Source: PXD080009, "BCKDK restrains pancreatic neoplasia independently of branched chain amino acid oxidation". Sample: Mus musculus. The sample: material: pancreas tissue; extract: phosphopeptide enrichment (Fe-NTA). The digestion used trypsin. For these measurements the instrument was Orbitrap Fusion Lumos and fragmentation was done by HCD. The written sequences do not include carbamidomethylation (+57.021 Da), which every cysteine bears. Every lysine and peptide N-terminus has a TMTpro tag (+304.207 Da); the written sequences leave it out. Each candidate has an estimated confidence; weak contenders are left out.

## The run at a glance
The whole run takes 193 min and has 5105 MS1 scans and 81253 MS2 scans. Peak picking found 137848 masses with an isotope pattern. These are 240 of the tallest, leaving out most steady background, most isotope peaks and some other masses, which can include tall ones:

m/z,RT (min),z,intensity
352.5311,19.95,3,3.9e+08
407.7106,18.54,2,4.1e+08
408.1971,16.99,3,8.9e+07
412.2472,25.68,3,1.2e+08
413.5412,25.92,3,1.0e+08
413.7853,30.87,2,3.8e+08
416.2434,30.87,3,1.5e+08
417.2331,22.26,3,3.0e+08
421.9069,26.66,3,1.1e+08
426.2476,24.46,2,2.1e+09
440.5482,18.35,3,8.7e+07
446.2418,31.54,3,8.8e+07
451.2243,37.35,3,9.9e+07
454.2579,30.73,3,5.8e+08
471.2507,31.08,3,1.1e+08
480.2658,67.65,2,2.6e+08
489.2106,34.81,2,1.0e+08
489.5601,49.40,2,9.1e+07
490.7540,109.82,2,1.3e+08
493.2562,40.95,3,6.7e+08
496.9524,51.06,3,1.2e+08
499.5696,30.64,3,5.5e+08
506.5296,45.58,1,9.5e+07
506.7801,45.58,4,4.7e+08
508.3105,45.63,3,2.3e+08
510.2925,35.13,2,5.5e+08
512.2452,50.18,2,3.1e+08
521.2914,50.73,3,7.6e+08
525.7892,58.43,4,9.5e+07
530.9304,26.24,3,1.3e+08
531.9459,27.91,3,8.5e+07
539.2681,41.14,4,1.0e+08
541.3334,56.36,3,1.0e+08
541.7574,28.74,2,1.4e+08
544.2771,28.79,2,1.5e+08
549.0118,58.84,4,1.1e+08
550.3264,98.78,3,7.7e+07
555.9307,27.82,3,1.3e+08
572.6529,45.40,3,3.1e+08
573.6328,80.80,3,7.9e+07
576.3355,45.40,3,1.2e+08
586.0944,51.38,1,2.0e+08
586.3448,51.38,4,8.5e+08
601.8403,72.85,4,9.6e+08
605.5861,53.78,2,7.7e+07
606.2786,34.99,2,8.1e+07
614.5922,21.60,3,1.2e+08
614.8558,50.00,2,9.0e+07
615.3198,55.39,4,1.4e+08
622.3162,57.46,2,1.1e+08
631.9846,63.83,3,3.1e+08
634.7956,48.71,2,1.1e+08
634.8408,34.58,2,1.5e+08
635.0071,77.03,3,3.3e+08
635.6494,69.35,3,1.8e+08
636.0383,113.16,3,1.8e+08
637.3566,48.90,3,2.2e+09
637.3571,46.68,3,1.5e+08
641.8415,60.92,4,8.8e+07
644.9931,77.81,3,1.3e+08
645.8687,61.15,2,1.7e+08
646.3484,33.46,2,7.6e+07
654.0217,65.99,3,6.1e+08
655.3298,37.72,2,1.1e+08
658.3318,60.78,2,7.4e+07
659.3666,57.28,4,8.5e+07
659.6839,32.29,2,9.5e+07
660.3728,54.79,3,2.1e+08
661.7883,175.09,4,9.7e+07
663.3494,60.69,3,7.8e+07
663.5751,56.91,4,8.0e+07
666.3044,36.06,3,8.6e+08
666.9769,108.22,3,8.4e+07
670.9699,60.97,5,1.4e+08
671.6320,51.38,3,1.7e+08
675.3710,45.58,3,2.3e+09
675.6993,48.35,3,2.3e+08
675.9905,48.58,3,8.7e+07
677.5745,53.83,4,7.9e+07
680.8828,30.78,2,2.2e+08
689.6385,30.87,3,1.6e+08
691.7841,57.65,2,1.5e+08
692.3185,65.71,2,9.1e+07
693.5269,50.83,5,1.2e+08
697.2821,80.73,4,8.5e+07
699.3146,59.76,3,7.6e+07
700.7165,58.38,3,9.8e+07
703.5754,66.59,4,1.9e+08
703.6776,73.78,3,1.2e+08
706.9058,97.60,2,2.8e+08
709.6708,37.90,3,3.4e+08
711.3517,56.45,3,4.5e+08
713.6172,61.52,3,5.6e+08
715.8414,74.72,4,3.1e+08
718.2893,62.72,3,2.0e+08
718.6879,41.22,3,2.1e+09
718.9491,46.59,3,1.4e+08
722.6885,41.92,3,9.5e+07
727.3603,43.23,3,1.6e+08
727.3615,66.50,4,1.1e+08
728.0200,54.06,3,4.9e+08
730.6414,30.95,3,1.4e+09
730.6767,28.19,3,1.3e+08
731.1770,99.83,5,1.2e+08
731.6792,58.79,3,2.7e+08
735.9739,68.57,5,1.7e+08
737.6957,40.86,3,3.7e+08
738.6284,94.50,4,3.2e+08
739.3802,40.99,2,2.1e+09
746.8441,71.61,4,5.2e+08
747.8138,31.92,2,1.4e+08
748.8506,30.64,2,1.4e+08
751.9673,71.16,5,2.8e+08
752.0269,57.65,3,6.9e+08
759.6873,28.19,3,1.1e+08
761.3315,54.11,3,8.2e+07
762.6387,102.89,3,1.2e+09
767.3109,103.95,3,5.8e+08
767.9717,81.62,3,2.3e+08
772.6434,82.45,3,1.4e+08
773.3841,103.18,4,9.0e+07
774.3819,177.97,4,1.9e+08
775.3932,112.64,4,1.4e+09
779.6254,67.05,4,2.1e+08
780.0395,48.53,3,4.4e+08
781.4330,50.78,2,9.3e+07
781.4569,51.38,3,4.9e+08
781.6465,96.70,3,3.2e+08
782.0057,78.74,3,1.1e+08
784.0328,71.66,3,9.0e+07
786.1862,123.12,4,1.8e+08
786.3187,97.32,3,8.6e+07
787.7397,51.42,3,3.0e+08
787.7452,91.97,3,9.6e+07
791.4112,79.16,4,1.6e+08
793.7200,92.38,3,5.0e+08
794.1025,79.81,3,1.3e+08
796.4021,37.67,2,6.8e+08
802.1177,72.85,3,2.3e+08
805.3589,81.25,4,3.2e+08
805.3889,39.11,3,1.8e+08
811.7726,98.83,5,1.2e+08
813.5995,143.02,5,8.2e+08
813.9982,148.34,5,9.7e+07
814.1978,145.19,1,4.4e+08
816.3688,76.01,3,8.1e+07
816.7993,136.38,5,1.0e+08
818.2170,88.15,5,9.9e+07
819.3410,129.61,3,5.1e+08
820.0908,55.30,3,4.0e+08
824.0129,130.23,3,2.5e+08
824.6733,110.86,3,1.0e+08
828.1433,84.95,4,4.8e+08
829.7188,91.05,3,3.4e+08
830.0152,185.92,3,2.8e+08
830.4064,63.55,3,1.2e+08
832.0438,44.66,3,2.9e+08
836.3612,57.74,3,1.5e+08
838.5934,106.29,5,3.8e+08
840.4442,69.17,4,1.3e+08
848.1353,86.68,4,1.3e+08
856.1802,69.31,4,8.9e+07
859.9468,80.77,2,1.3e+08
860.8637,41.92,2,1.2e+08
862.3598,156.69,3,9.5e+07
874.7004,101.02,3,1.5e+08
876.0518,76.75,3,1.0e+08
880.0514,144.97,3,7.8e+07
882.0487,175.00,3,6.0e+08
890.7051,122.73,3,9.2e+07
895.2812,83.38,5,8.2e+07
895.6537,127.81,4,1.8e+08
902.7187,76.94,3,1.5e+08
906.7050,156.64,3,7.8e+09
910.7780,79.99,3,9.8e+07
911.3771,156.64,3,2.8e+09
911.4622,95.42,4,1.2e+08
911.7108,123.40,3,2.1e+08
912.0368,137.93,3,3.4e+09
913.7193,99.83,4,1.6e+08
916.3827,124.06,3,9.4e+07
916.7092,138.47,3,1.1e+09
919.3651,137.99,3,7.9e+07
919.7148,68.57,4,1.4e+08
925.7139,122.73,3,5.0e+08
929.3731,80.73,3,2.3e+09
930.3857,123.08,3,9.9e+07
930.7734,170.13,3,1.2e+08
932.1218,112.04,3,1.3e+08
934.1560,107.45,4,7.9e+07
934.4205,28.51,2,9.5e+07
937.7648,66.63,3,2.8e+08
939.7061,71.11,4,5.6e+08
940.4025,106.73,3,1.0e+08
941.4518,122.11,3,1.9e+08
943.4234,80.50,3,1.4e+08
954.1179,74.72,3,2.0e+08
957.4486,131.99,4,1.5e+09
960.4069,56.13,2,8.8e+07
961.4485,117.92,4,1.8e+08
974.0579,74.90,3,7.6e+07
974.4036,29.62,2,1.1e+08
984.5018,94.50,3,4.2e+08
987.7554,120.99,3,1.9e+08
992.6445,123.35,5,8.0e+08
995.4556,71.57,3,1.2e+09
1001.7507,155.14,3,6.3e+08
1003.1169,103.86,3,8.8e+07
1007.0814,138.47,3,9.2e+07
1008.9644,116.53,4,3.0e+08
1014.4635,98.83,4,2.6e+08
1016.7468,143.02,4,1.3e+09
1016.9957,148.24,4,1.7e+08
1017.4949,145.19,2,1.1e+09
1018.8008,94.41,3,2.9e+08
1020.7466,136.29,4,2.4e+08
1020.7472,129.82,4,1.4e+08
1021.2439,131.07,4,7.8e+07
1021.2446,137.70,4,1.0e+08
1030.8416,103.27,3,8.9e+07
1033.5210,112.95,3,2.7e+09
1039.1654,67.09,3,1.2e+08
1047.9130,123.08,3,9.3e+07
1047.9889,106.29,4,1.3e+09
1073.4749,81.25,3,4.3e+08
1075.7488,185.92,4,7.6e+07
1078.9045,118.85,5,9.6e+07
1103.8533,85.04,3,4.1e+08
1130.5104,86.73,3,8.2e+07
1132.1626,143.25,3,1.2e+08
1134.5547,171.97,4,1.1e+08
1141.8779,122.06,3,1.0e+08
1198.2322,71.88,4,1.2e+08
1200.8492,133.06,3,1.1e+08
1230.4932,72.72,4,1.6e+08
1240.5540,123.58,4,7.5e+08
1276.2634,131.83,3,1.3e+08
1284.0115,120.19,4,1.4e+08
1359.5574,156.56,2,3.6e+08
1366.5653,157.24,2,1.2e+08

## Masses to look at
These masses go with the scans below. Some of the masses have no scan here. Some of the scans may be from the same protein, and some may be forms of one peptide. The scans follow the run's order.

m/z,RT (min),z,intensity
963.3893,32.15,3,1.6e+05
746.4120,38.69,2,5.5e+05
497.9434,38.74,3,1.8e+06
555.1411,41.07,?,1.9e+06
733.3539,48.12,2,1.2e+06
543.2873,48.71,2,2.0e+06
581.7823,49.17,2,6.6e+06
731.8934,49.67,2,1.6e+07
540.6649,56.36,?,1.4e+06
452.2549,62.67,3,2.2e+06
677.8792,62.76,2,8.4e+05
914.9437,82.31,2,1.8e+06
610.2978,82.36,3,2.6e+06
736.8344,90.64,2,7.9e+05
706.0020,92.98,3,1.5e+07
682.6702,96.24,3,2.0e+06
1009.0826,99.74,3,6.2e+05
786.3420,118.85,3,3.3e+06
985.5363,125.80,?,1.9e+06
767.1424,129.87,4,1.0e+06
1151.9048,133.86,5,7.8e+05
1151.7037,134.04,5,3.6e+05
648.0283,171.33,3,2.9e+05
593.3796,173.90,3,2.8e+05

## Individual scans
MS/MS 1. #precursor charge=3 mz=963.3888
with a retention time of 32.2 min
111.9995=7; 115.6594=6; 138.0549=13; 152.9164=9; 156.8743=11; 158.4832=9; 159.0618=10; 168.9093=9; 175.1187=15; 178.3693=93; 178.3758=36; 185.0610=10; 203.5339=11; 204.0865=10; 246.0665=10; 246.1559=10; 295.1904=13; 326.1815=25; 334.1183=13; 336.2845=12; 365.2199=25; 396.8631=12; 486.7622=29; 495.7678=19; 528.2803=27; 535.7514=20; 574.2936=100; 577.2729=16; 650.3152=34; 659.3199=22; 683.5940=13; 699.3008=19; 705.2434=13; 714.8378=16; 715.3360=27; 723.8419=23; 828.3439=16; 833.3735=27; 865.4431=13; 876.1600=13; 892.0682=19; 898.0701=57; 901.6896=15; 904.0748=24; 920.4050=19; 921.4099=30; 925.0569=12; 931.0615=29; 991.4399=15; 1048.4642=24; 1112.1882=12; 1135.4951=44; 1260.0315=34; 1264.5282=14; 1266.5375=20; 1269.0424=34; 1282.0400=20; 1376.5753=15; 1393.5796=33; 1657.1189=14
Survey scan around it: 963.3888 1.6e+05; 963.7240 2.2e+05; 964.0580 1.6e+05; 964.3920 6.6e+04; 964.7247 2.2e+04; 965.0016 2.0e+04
What it could be:
1. QRAS(ph)QDT(ph)EDEESGASGSDSGSPAR (99%)
Labelled peaks:
m/z 175.1187: y1
m/z 246.1559: y2
m/z 295.1904: b2^2
m/z 326.1815: y3-NH3
m/z 365.2199: b4-H3PO4^2
m/z 486.7622: b6-H3PO4^2
m/z 535.7514: b6^2
m/z 574.2936: y6
m/z 577.2729: b7-H3PO4^2
m/z 699.3008: b9-H3PO4^2
m/z 828.3439: b11-H3PO4^2
m/z 833.3735: y9
m/z 920.4050: y10
m/z 991.4399: y11
m/z 1048.4642: y12
m/z 1135.4951: y13
m/z 1264.5282: y14
m/z 1393.5796: y15

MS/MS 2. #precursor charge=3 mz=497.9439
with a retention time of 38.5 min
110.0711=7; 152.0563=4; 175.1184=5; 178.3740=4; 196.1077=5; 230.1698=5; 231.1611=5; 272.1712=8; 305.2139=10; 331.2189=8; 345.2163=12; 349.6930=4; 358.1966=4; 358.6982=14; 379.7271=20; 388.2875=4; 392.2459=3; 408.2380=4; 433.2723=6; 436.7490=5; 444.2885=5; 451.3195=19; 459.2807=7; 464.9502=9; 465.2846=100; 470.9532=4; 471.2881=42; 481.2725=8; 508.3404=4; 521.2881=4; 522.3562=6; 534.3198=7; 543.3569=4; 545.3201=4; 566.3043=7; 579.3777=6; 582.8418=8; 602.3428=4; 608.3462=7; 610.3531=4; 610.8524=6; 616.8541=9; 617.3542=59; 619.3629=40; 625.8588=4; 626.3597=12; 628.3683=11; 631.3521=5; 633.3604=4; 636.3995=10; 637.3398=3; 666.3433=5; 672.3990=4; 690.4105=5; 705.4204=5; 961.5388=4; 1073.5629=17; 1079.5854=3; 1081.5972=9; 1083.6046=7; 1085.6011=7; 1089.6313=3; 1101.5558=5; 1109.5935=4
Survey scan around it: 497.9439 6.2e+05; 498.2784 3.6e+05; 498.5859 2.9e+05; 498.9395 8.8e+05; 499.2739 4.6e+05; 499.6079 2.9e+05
What it could be:
1. RVES(ph)GGAK (99%)
Labelled peaks:
m/z 231.1611: b1^2
m/z 305.2139: intact tag
m/z 345.2163: b3^2
m/z 379.7271: b4-H3PO4^2
m/z 408.2380: b5-H3PO4^2
m/z 436.7490: b6-H3PO4^2
m/z 451.3195: y1
m/z 465.2846: prec-H3PO4^3
m/z 522.3562: y2
m/z 543.3569: b2-NH3
m/z 579.3777: y3
m/z 636.3995: y4
m/z 672.3990: b3-NH3
m/z 705.4204: y5-H3PO4

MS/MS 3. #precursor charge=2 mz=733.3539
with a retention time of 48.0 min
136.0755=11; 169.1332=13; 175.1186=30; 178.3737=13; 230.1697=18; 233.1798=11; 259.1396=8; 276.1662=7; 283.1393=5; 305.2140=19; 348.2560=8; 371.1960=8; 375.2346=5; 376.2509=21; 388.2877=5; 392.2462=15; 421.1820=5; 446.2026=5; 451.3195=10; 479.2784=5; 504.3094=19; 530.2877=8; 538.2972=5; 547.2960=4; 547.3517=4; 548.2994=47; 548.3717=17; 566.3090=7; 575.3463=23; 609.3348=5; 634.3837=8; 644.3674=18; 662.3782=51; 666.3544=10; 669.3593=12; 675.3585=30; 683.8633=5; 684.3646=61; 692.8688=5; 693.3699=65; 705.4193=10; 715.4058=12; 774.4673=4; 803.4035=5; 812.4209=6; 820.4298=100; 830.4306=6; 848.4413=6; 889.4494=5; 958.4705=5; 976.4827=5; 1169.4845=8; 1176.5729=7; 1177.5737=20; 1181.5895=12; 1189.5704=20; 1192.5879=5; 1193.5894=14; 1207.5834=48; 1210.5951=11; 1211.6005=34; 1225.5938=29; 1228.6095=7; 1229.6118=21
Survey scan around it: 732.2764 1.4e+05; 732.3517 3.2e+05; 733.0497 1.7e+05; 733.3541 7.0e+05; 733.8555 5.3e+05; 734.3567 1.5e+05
What it could be:
1. SSS(ph)PGGAYVTR (99%)
Labelled peaks:
m/z 136.0755: immonium Y
m/z 175.1186: y1
m/z 259.1396: y2-NH3
m/z 276.1662: y2
m/z 283.1393: internal PGGA
m/z 305.2140: intact tag
m/z 375.2346: y3
m/z 392.2462: b1
m/z 446.2026: internal PGGAY
m/z 479.2784: b2
m/z 538.2972: y4
m/z 548.2994: b3-H3PO4
m/z 609.3348: y5
m/z 666.3544: y6
m/z 684.3646: prec-H3PO4^2
m/z 803.4035: y8-NH3
m/z 820.4298: y8
m/z 830.4306: b7-H3PO4
m/z 889.4494: y9-H3PO4
m/z 976.4827: y10-H3PO4

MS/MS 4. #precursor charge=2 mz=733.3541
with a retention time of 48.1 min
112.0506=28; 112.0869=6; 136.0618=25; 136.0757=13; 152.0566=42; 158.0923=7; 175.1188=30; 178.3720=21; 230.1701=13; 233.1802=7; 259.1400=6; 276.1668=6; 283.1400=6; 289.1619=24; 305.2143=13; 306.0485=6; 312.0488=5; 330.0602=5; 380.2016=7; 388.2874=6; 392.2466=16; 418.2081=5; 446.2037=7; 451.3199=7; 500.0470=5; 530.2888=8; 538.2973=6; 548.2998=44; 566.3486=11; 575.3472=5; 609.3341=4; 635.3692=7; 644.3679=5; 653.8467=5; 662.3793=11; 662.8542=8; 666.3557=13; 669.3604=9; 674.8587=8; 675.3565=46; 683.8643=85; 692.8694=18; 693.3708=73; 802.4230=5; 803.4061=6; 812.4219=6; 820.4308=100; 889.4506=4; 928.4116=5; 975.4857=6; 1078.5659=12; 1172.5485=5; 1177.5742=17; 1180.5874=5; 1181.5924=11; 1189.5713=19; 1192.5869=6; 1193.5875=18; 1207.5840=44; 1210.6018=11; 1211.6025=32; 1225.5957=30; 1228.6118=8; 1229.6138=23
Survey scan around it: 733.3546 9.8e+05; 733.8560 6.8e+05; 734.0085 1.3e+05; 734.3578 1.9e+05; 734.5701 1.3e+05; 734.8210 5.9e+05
The same precursor as scan 3 and at about the same time. Recurring here: that scan's b1, y1, y2, y4, y5, y6 and y8.
What it could be:
1. SSS(ph)PGGAYVTR (95%)
2. SS(ph)SPGGAYVTR (5%)
Labelled peaks, assuming the first:
m/z 112.0869: immonium R-NH3
m/z 136.0757: immonium Y
m/z 158.0923: y1-NH3
m/z 175.1188: y1
m/z 259.1400: y2-NH3
m/z 276.1668: y2
m/z 283.1400: internal PGGA
m/z 305.2143: intact tag
m/z 392.2466: b1
m/z 446.2037: internal PGGAY
m/z 538.2973: y4
m/z 548.2998: b3-H3PO4
m/z 609.3341: y5
m/z 666.3557: y6
m/z 802.4230: y8-H2O
m/z 803.4061: y8-NH3
m/z 820.4308: y8
m/z 889.4506: y9-H3PO4
m/z 928.4116: b7

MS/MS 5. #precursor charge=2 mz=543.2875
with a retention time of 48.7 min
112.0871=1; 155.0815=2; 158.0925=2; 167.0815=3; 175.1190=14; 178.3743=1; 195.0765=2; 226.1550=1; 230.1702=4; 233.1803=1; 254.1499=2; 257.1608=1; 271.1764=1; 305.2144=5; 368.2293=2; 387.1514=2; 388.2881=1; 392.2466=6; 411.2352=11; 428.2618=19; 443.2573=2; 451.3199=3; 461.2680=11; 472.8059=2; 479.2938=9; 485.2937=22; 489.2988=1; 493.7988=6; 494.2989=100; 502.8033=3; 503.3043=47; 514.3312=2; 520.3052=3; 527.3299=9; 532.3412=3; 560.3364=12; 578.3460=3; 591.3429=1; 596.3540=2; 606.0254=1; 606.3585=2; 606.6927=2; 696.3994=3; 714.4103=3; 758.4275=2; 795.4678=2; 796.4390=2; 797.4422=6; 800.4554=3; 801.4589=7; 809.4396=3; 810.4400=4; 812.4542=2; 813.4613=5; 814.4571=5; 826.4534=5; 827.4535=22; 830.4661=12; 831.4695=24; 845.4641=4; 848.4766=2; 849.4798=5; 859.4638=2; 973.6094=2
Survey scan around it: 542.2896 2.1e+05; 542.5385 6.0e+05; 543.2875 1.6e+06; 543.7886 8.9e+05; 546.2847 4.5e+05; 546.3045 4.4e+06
What it could be:
1. SS(ph)VPGVR (98%)
Labelled peaks:
m/z 112.0871: immonium R-NH3
m/z 155.0815: internal PG
m/z 158.0925: y1-NH3
m/z 175.1190: y1
m/z 254.1499: internal VPG
m/z 257.1608: y2-NH3
m/z 305.2144: intact tag
m/z 392.2466: b1
m/z 411.2352: y4-NH3
m/z 428.2618: y4
m/z 461.2680: b2-H3PO4
m/z 494.2989: prec-H3PO4^2
m/z 527.3299: y5
m/z 560.3364: b3-H3PO4
m/z 596.3540: y6-H3PO4
m/z 714.4103: b5-H3PO4

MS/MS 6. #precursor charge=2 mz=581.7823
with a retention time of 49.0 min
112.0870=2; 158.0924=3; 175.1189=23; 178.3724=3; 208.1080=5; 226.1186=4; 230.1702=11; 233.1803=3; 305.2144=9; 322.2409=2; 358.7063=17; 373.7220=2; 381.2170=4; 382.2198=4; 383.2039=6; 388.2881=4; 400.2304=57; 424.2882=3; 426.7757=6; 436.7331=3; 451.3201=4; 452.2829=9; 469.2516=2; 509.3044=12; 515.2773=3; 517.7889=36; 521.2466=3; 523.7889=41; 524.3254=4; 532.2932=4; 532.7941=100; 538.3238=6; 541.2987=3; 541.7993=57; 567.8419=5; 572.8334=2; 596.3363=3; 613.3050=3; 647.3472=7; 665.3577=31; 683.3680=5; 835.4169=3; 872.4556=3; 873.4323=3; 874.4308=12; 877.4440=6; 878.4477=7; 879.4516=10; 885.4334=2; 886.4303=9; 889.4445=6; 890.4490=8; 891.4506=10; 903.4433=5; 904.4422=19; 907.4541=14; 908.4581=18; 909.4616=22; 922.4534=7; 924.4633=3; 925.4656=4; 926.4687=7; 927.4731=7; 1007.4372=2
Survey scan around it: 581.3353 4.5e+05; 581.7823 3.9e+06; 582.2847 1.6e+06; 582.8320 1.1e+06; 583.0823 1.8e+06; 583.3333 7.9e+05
What it could be:
1. FGSS(ph)PQR (98%)
Labelled peaks:
m/z 112.0870: immonium R-NH3
m/z 158.0924: y1-NH3
m/z 175.1189: y1
m/z 305.2144: intact tag
m/z 382.2198: y3-H2O
m/z 383.2039: y3-NH3
m/z 400.2304: y3
m/z 424.2882: a1
m/z 452.2829: b1
m/z 469.2516: y4-H3PO4
m/z 509.3044: b2
m/z 532.7941: prec-H3PO4^2
m/z 596.3363: b3
m/z 613.3050: y6-H3PO4
m/z 665.3577: b4-H3PO4

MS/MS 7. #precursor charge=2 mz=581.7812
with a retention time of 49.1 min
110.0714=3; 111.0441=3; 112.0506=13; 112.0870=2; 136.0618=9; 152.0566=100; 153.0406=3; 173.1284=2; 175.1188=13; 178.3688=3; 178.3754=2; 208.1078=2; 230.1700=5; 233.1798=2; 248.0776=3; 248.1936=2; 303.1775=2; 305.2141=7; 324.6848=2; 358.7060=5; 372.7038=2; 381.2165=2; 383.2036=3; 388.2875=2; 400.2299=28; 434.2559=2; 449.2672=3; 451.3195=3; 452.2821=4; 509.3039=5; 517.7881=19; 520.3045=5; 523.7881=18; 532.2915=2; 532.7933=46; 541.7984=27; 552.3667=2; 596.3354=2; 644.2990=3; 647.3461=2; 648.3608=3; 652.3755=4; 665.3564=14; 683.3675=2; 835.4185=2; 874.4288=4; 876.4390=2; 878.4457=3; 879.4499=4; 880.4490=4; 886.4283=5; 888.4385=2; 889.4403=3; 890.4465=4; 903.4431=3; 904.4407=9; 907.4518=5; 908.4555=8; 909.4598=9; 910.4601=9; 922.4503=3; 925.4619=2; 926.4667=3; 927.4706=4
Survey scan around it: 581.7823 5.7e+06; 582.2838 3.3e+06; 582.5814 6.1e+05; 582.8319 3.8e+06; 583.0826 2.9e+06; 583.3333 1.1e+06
Same precursor as scan 6 and at about the same time. Recurring here: scan 6's b1, b2, b3, y1 and y3.
What it could be:
1. FGSS(ph)PQR (98%)
Labelled peaks:
m/z 112.0870: immonium R-NH3
m/z 175.1188: y1
m/z 303.1775: y2
m/z 305.2141: intact tag
m/z 383.2036: y3-NH3
m/z 400.2299: y3
m/z 452.2821: b1
m/z 509.3039: b2
m/z 532.7933: prec-H3PO4^2
m/z 596.3354: b3
m/z 665.3564: b4-H3PO4

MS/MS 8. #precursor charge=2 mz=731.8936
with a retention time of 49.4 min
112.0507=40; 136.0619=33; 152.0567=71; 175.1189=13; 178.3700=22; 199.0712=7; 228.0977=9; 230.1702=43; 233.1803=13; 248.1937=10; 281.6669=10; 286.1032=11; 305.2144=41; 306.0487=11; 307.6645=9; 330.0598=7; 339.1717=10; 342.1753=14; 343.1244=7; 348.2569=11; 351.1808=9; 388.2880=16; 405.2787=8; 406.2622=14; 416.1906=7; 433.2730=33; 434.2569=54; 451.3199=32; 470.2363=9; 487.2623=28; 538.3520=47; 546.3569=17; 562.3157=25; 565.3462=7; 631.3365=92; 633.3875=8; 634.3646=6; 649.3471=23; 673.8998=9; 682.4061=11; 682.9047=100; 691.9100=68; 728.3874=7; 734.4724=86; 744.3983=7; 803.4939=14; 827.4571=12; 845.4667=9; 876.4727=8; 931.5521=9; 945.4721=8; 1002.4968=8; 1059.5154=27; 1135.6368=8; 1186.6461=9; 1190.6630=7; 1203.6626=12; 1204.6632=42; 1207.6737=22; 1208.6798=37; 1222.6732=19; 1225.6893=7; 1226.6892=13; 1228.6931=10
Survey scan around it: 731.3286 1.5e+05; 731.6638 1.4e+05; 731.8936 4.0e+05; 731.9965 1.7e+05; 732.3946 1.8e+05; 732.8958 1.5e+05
What it could be:
1. VGGGGSGSLPSQR (80%)
Labelled peaks:
m/z 175.1189: y1
m/z 305.2144: intact tag
m/z 470.2363: y4-NH3
m/z 487.2623: y4
m/z 744.3983: y7
m/z 945.4721: y10
m/z 1002.4968: y11
m/z 1059.5154: y12

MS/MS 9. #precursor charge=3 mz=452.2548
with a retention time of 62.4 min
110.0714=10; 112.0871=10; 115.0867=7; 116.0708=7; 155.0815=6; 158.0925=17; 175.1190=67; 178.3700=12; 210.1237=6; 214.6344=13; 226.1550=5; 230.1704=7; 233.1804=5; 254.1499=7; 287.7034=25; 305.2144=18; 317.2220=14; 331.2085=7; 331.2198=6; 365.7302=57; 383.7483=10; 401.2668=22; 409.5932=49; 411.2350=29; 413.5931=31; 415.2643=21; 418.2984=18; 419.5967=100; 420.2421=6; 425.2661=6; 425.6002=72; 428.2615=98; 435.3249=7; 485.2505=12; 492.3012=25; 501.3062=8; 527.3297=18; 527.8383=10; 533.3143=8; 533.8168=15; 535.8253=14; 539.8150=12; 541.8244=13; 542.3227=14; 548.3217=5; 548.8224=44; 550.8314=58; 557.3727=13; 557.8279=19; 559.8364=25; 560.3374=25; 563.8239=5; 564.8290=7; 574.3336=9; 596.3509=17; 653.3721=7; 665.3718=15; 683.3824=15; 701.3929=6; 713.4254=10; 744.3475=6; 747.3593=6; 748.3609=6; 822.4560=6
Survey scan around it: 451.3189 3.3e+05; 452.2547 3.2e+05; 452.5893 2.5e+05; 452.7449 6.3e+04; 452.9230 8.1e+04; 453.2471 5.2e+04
Relative to scan 5, this peptide measures about 269.18 Da heavier. Recurring here: scan 5's y1, y4 and y5.
What it could be:
1. LRSS(ph)VPGVR (98%)
Labelled peaks:
m/z 112.0871: immonium R-NH3
m/z 155.0815: internal PG
m/z 158.0925: y1-NH3
m/z 175.1190: y1
m/z 214.6344: y4^2
m/z 254.1499: internal VPG
m/z 287.7034: b2^2
m/z 305.2144: intact tag
m/z 331.2085: y3
m/z 331.2198: b3^2
m/z 365.7302: b4-H3PO4^2
m/z 411.2350: y4-NH3
m/z 415.2643: b5-H3PO4^2
m/z 418.2984: b1
m/z 419.5967: prec-H3PO4^3
m/z 420.2421: y8-H3PO4^2
m/z 428.2615: y4
m/z 492.3012: b7-H3PO4^2
m/z 527.3297: y5
m/z 557.3727: b2-NH3
m/z 596.3509: y6-H3PO4
m/z 683.3824: y7-H3PO4

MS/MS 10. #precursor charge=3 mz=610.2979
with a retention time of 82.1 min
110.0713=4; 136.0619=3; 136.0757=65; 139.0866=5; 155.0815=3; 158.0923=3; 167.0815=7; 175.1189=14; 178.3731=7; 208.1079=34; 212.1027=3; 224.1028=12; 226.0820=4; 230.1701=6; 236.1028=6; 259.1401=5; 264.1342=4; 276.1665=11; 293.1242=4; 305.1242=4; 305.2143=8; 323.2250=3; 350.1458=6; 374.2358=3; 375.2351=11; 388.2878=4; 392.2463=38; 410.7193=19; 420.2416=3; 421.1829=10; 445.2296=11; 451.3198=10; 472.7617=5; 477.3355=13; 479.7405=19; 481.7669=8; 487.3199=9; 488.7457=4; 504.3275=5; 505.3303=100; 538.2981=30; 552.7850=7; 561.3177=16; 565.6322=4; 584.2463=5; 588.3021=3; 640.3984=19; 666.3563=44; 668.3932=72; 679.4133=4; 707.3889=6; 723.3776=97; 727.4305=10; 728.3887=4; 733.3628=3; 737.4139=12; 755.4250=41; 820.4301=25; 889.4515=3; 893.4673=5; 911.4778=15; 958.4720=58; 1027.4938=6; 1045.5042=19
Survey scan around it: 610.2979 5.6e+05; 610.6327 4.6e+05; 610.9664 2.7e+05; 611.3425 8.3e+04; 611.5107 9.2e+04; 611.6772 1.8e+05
Against scan 4, the neutral mass is about 363.18 Da heavier. The peaks in common include scan 4's b1, y1, y2, y4, y6 and y8.
What it could be:
1. SLYSSS(ph)PGGAYVTR (98%)
Labelled peaks:
m/z 136.0757: immonium Y
m/z 155.0815: internal PG
m/z 158.0923: y1-NH3
m/z 175.1189: y1
m/z 212.1027: internal PGG
m/z 259.1401: y2-NH3
m/z 276.1665: y2
m/z 305.2143: intact tag
m/z 375.2351: y3
m/z 392.2463: b1
m/z 410.7193: y8^2
m/z 445.2296: y9-H3PO4^2
m/z 477.3355: a2
m/z 487.3199: b2-H2O
m/z 488.7457: y10-H3PO4^2
m/z 505.3303: b2
m/z 538.2981: y4
m/z 640.3984: a3
m/z 666.3563: y6
m/z 668.3932: b3
m/z 723.3776: y7
m/z 727.4305: a4
m/z 737.4139: b4-H2O
m/z 755.4250: b4
m/z 820.4301: y8
m/z 889.4515: y9-H3PO4
m/z 911.4778: b6-H3PO4

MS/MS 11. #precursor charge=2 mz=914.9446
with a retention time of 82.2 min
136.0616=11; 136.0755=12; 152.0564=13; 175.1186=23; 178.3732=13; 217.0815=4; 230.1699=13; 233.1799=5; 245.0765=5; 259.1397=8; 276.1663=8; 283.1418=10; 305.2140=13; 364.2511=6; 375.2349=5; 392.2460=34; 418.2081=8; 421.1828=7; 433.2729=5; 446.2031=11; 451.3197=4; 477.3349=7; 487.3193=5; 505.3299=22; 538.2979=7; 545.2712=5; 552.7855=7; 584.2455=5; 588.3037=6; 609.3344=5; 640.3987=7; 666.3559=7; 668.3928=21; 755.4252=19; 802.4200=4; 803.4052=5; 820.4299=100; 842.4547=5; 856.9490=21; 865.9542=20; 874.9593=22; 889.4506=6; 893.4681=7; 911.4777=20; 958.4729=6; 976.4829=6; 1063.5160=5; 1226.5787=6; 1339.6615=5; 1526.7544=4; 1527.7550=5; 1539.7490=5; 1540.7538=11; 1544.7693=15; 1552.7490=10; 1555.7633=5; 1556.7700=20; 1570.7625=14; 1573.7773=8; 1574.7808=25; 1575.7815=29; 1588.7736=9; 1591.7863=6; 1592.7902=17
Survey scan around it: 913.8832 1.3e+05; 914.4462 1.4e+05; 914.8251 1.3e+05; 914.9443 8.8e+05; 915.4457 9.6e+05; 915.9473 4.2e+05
Same neutral mass as scan 10, at another charge and at about the same time. Shared peaks include that scan's b3, b4, y1, y2, y3, y4, y6 and y8.
What it could be:
1. SLYSSS(ph)PGGAYVTR (99%)
Labelled peaks:
m/z 136.0755: immonium Y
m/z 175.1186: y1
m/z 259.1397: y2-NH3
m/z 276.1663: y2
m/z 283.1418: internal PGGA
m/z 305.2140: intact tag
m/z 364.2511: a1
m/z 375.2349: y3
m/z 392.2460: b1
m/z 446.2031: internal PGGAY
m/z 477.3349: a2
m/z 487.3193: b2-H2O
m/z 505.3299: b2
m/z 538.2979: y4
m/z 545.2712: internal PGGAYV
m/z 609.3344: y5
m/z 640.3987: a3
m/z 666.3559: y6
m/z 668.3928: b3
m/z 755.4252: b4
m/z 802.4200: y8-H2O
m/z 803.4052: y8-NH3
m/z 820.4299: y8
m/z 842.4547: b5
m/z 865.9542: prec-H3PO4^2
m/z 889.4506: y9-H3PO4
m/z 911.4777: b6-H3PO4
m/z 976.4829: y10-H3PO4
m/z 1063.5160: y11-H3PO4
m/z 1226.5787: y12-H3PO4
m/z 1339.6615: y13-H3PO4

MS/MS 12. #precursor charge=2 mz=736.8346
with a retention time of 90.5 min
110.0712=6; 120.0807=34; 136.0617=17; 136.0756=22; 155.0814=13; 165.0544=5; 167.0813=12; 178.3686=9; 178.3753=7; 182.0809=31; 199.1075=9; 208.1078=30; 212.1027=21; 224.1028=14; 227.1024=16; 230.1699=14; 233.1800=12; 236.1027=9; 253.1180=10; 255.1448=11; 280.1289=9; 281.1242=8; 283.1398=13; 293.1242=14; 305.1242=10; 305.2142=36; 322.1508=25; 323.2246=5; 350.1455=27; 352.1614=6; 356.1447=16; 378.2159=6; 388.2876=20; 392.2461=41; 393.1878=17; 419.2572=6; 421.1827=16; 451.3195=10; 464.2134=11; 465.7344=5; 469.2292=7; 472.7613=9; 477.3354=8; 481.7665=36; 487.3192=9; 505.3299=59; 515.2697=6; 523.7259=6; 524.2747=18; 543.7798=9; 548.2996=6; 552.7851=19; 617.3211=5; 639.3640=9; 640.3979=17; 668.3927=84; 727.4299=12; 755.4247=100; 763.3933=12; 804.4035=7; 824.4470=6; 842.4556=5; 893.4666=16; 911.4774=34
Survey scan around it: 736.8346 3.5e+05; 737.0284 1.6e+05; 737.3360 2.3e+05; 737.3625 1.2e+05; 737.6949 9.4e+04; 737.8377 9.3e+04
Against scan 10, this peptide measures about 356.22 Da lighter. The peaks in common include scan 10's b1, b2, b3 and b4. Shifted by that mass: that scan's y4 to 182.0809 (y1 here), y8 to 464.2134 (y5 here).
What it could be:
1. SLYSSS(ph)PGGAY (99%)
Labelled peaks:
m/z 136.0756: immonium Y
m/z 182.0809: y1
m/z 212.1027: internal PGG
m/z 253.1180: y2
m/z 283.1398: internal PGGA
m/z 305.2142: intact tag
m/z 392.2461: b1
m/z 464.2134: y5
m/z 477.3354: a2
m/z 487.3192: b2-H2O
m/z 505.3299: b2
m/z 640.3979: a3
m/z 668.3927: b3
m/z 727.4299: a4
m/z 755.4247: b4
m/z 824.4470: b5-H2O
m/z 842.4556: b5
m/z 911.4774: b6-H3PO4

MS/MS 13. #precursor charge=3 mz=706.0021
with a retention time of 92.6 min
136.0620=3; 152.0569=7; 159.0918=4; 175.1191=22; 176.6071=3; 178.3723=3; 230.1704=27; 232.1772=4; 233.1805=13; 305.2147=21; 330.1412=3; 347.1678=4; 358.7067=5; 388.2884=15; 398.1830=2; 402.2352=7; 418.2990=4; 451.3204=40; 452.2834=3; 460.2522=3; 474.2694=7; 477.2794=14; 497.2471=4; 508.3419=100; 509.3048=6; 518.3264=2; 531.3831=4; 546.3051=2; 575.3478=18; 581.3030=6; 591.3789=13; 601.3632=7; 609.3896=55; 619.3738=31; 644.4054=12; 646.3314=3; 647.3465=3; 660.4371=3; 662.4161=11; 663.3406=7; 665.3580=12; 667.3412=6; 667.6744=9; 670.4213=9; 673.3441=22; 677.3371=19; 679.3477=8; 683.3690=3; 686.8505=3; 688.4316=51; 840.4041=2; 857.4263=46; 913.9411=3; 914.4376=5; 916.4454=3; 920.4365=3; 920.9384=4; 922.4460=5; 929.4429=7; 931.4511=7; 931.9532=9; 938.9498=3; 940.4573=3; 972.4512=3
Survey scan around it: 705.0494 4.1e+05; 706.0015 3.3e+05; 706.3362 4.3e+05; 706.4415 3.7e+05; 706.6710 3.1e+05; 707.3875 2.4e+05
Relative to scan 6, this peptide measures about 953.43 Da heavier. Shared peaks include that scan's b1, b2 and y1.
What it could be:
1. FGSS(ph)PQRDPNWIGDR (80%)
2. FGS(ph)SPQRDPNWIGDR (15%)
Labelled peaks, assuming the first:
m/z 159.0918: immonium W
m/z 175.1191: y1
m/z 305.2147: intact tag
m/z 330.1412: y3-NH3
m/z 347.1678: y3
m/z 398.1830: internal PNW
m/z 452.2834: b1
m/z 460.2522: y4
m/z 497.2471: internal PQRD
m/z 509.3048: b2
m/z 581.3030: b8-H3PO4^2
m/z 646.3314: y5
m/z 665.3580: b4-H3PO4
m/z 673.3441: prec-H3PO4^3
m/z 677.3371: y11^2
m/z 686.8505: b10-H3PO4^2
m/z 840.4041: y7-NH3
m/z 857.4263: y7
m/z 972.4512: y8

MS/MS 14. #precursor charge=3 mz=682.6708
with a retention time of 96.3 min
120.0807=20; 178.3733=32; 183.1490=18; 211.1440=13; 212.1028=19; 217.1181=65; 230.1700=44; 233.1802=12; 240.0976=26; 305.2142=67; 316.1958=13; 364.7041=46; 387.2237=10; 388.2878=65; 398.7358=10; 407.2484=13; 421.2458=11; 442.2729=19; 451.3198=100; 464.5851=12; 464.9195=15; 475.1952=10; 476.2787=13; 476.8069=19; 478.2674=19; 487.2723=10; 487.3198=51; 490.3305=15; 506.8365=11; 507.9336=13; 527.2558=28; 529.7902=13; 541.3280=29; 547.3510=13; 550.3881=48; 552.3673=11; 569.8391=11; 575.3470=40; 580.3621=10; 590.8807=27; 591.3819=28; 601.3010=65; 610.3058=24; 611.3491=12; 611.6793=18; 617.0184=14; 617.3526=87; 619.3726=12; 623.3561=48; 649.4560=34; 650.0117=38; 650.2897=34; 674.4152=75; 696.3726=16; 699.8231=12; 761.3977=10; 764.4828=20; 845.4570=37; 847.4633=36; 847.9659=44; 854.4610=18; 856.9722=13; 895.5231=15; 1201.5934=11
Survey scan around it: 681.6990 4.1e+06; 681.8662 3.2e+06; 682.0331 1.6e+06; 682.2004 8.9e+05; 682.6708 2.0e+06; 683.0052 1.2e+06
What it could be:
1. S(ph)RES(ph)LNMDVVK (99%)
Labelled peaks:
m/z 305.2142: intact tag
m/z 451.3198: y1
m/z 527.2558: b6-H3PO4^2
m/z 550.3881: y2
m/z 610.3058: b2-H2O
m/z 649.4560: y3
m/z 650.0117: prec-H3PO4^3
m/z 650.2897: b8-H3PO4^2
m/z 699.8231: b9-H3PO4^2
m/z 764.4828: y4
m/z 895.5231: y5

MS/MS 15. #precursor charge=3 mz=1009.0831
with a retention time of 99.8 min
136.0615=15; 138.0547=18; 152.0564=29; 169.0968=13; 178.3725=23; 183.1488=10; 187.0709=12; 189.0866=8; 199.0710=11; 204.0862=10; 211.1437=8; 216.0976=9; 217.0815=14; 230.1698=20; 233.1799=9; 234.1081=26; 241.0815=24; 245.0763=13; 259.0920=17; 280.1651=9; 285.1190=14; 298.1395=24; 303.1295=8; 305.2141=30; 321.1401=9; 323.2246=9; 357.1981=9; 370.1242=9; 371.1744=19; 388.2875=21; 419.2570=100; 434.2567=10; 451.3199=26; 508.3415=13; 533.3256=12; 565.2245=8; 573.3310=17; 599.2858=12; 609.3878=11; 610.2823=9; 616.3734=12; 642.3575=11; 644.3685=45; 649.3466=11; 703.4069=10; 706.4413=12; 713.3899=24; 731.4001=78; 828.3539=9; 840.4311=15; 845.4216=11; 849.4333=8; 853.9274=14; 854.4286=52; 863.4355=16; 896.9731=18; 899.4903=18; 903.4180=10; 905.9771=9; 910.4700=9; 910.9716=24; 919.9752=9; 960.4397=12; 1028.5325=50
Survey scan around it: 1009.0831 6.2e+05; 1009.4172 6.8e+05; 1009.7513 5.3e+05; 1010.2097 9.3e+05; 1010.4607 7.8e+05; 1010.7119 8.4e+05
What it could be:
1. NPGASPAEPLCVENDS(ph)SS(ph)LEDASTN (25%)
2. NPGASPAEPLCVENDSS(ph)S(ph)LEDASTN (25%)
3. NPGASPAEPLCVENDS(ph)S(ph)SLEDASTN (20%)
4. NPGASPAEPLCVENDS(ph)SSLEDAS(ph)TN (5%)
Labelled peaks, assuming the first:
m/z 216.0976: y2-H2O
m/z 217.0815: y2-NH3
m/z 234.1081: y2
m/z 298.1395: internal PAE
m/z 303.1295: y3-H2O
m/z 305.2141: intact tag
m/z 321.1401: y3
m/z 371.1744: internal PLC
m/z 419.2570: b1
m/z 573.3310: b3
m/z 599.2858: internal PLCVE
m/z 616.3734: a4
m/z 644.3685: b4
m/z 703.4069: a5
m/z 713.3899: b5-H2O
m/z 731.4001: b5
m/z 899.4903: b7
m/z 1028.5325: b8

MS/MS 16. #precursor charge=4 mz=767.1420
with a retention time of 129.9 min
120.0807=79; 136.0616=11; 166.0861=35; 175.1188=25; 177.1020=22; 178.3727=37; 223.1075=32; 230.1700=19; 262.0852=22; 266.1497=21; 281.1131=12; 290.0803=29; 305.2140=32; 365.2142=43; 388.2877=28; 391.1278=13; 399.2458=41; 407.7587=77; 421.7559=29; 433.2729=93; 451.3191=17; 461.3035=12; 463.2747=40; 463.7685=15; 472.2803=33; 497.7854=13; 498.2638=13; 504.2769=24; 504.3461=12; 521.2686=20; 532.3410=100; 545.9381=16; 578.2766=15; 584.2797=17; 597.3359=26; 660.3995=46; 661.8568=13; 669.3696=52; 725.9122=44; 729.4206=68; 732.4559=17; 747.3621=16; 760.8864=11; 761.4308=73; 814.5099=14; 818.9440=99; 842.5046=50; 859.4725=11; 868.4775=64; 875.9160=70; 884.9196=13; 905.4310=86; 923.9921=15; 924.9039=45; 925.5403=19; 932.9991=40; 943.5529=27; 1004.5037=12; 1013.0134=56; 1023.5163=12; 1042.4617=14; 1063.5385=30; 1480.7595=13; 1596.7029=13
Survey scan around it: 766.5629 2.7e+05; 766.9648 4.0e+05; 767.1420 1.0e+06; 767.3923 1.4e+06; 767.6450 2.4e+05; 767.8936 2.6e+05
What it could be:
1. QVQS(ph)LTCEVDALKGTNESLER (99%)
Labelled peaks:
m/z 175.1188: y1
m/z 262.0852: internal TC
m/z 290.0803: internal CE
m/z 305.2140: intact tag
m/z 391.1278: internal TCE
m/z 433.2729: b1
m/z 504.2769: y4
m/z 504.3461: a2
m/z 532.3410: b2
m/z 660.3995: b3
m/z 669.3696: y9^2
m/z 725.9122: y10^2
m/z 729.4206: b4-H3PO4
m/z 732.4559: internal DALK
m/z 747.3621: y6
m/z 761.4308: y11^2
m/z 818.9440: y12^2
m/z 842.5046: b5-H3PO4
m/z 859.4725: y13-H2O^2
m/z 868.4775: y13^2
m/z 905.4310: y8
m/z 923.9921: y14-H2O^2
m/z 932.9991: y14^2
m/z 943.5529: b6-H3PO4
m/z 1004.5037: y15-NH3^2
m/z 1013.0134: y15^2
m/z 1023.5163: b6-H2O
m/z 1063.5385: y16^2

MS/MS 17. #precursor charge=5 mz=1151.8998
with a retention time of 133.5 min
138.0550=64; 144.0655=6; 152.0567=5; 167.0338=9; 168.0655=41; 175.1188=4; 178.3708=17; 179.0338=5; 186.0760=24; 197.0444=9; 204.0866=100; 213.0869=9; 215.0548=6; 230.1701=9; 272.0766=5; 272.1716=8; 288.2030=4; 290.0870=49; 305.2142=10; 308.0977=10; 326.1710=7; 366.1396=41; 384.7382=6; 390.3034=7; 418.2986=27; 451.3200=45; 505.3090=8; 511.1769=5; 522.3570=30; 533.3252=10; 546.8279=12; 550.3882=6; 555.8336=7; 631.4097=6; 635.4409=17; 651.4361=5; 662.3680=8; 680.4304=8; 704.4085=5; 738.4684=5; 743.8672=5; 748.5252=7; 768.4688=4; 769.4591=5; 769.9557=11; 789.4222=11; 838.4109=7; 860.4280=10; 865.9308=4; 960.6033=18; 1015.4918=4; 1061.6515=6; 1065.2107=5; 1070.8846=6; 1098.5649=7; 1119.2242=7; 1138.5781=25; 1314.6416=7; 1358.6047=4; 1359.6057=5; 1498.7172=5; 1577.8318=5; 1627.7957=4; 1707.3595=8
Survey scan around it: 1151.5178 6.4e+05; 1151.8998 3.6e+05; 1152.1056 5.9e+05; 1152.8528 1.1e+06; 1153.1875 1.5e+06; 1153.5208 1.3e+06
What it could be:
1. LPFSPENTREEDFYVN(HexNAc4Hex5NeuGc3)ETSTVK isolated at M+1 (90%)
Labelled peaks:
m/z 138.0550: HexNAc fragment
m/z 144.0655: HexNAc fragment
m/z 168.0655: HexNAc-2H2O
m/z 186.0760: HexNAc-H2O
m/z 204.0866: HexNAc
m/z 290.0870: NeuGc-H2O
m/z 305.2142: intact tag
m/z 308.0977: NeuGc
m/z 366.1396: HexHexNAc
m/z 390.3034: a1
m/z 418.2986: b1
m/z 451.3200: y1
m/z 550.3882: y2
m/z 651.4361: y3
m/z 738.4684: y4
m/z 860.4280: b12^2
m/z 1015.4918: b14^2
m/z 1070.8846: Y0^3
m/z 1138.5781: Y1^3
m/z 1707.3595: Y1^2

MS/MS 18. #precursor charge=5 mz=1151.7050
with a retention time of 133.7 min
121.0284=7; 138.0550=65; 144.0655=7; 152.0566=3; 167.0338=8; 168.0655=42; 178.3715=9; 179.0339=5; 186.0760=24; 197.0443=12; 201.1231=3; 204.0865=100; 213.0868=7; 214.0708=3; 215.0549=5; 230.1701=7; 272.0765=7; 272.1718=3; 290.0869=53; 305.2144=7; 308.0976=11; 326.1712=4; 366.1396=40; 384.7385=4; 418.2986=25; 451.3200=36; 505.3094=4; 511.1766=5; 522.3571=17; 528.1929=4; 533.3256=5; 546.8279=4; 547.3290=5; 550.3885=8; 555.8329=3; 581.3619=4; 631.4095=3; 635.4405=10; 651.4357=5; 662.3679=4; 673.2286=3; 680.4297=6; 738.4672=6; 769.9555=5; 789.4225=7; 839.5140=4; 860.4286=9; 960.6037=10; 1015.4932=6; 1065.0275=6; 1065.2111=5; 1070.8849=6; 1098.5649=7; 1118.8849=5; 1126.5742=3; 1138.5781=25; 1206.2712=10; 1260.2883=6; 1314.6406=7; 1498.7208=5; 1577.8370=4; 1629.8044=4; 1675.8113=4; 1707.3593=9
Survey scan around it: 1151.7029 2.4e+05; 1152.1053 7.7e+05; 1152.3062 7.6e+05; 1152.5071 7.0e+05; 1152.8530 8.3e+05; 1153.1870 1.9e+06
What it could be:
1. LPFSPENTREEDFYVN(HexNAc4Hex5NeuGc3)ETSTVK (90%)
Labelled peaks:
m/z 138.0550: HexNAc fragment
m/z 144.0655: HexNAc fragment
m/z 168.0655: HexNAc-2H2O
m/z 186.0760: HexNAc-H2O
m/z 201.1231: internal TV
m/z 204.0865: HexNAc
m/z 290.0869: NeuGc-H2O
m/z 305.2144: intact tag
m/z 308.0976: NeuGc
m/z 366.1396: HexHexNAc
m/z 418.2986: b1
m/z 451.3200: y1
m/z 528.1929: Hex2HexNAc
m/z 550.3885: y2
m/z 651.4357: y3
m/z 738.4672: y4
m/z 839.5140: y5
m/z 860.4286: b12^2
m/z 1015.4932: b14^2
m/z 1065.0275: b15^2
m/z 1070.8849: Y0^3
m/z 1138.5781: Y1^3
m/z 1206.2712: Y2^3
m/z 1260.2883: Y3^3
m/z 1707.3593: Y1^2

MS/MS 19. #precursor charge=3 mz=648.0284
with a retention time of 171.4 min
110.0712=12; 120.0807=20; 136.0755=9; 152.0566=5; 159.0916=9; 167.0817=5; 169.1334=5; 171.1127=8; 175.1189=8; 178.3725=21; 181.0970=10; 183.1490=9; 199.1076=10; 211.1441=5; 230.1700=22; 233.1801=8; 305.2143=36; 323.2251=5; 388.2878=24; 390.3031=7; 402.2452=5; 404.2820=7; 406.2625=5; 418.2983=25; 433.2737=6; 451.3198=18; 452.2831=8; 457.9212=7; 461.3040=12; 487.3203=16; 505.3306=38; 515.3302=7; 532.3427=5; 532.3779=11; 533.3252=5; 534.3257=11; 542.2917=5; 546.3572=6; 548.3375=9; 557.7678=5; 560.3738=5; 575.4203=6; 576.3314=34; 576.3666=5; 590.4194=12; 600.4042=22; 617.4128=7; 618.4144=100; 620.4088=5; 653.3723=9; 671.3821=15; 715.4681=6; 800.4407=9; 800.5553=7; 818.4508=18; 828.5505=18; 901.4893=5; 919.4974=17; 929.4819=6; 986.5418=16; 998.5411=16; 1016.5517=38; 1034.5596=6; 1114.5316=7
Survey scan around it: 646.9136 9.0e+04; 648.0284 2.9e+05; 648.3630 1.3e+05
What it could be:
1. ISLPLPTFSS(ph)LNLR (55%)
2. ISLPLPTFS(ph)SLNLR (40%)
Labelled peaks, assuming the first:
m/z 120.0807: immonium F
m/z 171.1127: internal PT-CO
m/z 175.1189: y1
m/z 181.0970: internal PT-H2O
m/z 183.1490: internal LP-CO
m/z 199.1076: internal PT
m/z 211.1441: internal LP
m/z 305.2143: intact tag
m/z 390.3031: a1
m/z 402.2452: y3
m/z 418.2983: b1
m/z 487.3203: b2-H2O
m/z 505.3306: b2
m/z 515.3302: y4
m/z 557.7678: y9^2
m/z 590.4194: a3
m/z 600.4042: b3-H2O
m/z 618.4144: b3
m/z 671.3821: y6-H3PO4
m/z 715.4681: b4
m/z 800.5553: a5
m/z 818.4508: y7-H3PO4
m/z 828.5505: b5
m/z 919.4974: y8-H3PO4
m/z 1016.5517: y9-H3PO4
m/z 1114.5316: y9

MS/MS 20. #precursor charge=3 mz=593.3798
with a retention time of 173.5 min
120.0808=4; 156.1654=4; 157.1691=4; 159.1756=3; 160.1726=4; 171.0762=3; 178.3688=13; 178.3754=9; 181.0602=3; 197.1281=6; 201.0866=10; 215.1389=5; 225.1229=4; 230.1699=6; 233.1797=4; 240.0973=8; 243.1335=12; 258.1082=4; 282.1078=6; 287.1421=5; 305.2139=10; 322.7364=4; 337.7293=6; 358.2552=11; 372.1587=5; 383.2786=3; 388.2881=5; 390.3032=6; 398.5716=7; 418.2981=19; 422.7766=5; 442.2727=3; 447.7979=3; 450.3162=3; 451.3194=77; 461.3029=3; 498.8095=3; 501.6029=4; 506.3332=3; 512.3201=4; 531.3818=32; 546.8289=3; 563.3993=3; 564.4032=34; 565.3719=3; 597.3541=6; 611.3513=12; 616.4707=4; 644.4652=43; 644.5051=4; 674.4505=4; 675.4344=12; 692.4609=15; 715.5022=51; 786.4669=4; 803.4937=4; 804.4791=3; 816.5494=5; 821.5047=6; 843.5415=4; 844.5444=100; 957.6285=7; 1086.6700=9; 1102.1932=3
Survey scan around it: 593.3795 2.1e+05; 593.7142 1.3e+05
What it could be:
1. ILLAELEQLK (99%)
Labelled peaks:
m/z 201.0866: internal AE
m/z 215.1389: internal EL-CO
m/z 225.1229: internal EL-H2O
m/z 240.0973: internal EQ-H2O
m/z 243.1335: internal EL
m/z 258.1082: internal EQ
m/z 305.2139: intact tag
m/z 390.3032: a1
m/z 418.2981: b1
m/z 451.3194: y1
m/z 531.3818: b2
m/z 564.4032: y2
m/z 616.4707: a3
m/z 644.4652: b3
m/z 674.4505: y3-H2O
m/z 675.4344: y3-NH3
m/z 692.4609: y3
m/z 715.5022: b4
m/z 803.4937: y4-H2O
m/z 804.4791: y4-NH3
m/z 816.5494: a5
m/z 821.5047: y4
m/z 844.5444: b5
m/z 957.6285: b6
m/z 1086.6700: b7

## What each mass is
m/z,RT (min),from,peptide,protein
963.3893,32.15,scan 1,QRAS(ph)QDT(ph)EDEESGASGSDSGSPAR,Casc3
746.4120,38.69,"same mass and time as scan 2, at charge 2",RVES(ph)GGAK,Casc3
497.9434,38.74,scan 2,RVES(ph)GGAK,Casc3
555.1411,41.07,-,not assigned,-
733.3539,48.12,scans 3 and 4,SSS(ph)PGGAYVTR,Vim
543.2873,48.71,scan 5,SS(ph)VPGVR,Vim
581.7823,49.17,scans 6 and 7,FGSS(ph)PQR,Casc3
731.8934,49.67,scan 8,VGGGGSGSLPSQR (uncertain),"Casc3, if the peptide is right"
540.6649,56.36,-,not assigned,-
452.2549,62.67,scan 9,LRSS(ph)VPGVR,Vim
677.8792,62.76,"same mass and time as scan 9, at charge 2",LRSS(ph)VPGVR,Vim
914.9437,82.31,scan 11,SLYSSS(ph)PGGAYVTR,Vim
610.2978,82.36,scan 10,SLYSSS(ph)PGGAYVTR,Vim
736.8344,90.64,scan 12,SLYSSS(ph)PGGAY,Vim
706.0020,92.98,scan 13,FGSS(ph)PQRDPNWIGDR (site uncertain),Casc3
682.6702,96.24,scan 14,S(ph)RES(ph)LNMDVVK,Klc1
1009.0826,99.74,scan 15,NPGASPAEPLCVENDS(ph)SS(ph)LEDASTN (only a guess),"Klc1, if the peptide is right"
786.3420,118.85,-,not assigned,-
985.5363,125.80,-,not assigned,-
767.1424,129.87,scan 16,QVQS(ph)LTCEVDALKGTNESLER,Vim
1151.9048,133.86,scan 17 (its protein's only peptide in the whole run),LPFSPENTREEDFYVN(HexNAc4Hex5NeuGc3)ETSTVK isolated at M+1,Serpina6 (rests on one peptide)
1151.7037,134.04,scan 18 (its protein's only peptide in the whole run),LPFSPENTREEDFYVN(HexNAc4Hex5NeuGc3)ETSTVK,Serpina6 (rests on one peptide)
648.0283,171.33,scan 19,ISLPLPTFSS(ph)LNLR (site uncertain),Vim
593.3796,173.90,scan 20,ILLAELEQLK,Vim

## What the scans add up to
- Scans 1, 2, 6, 7 and 13: 4 peptides of Protein CASC3 (Casc3, Q8K3W3). These scans cover residues 7-30, 62-69 and 260-274 of its 698 residues. Scan 8 may belong here too.
- Scans 3, 4, 5, 9, 10, 11, 12, 16, 19 and 20: 8 peptides of Vimentin (Vim, P20152). These scans cover residues 51-64, 70-78, 130-139, 322-342 and 411-424 of its 466 residues.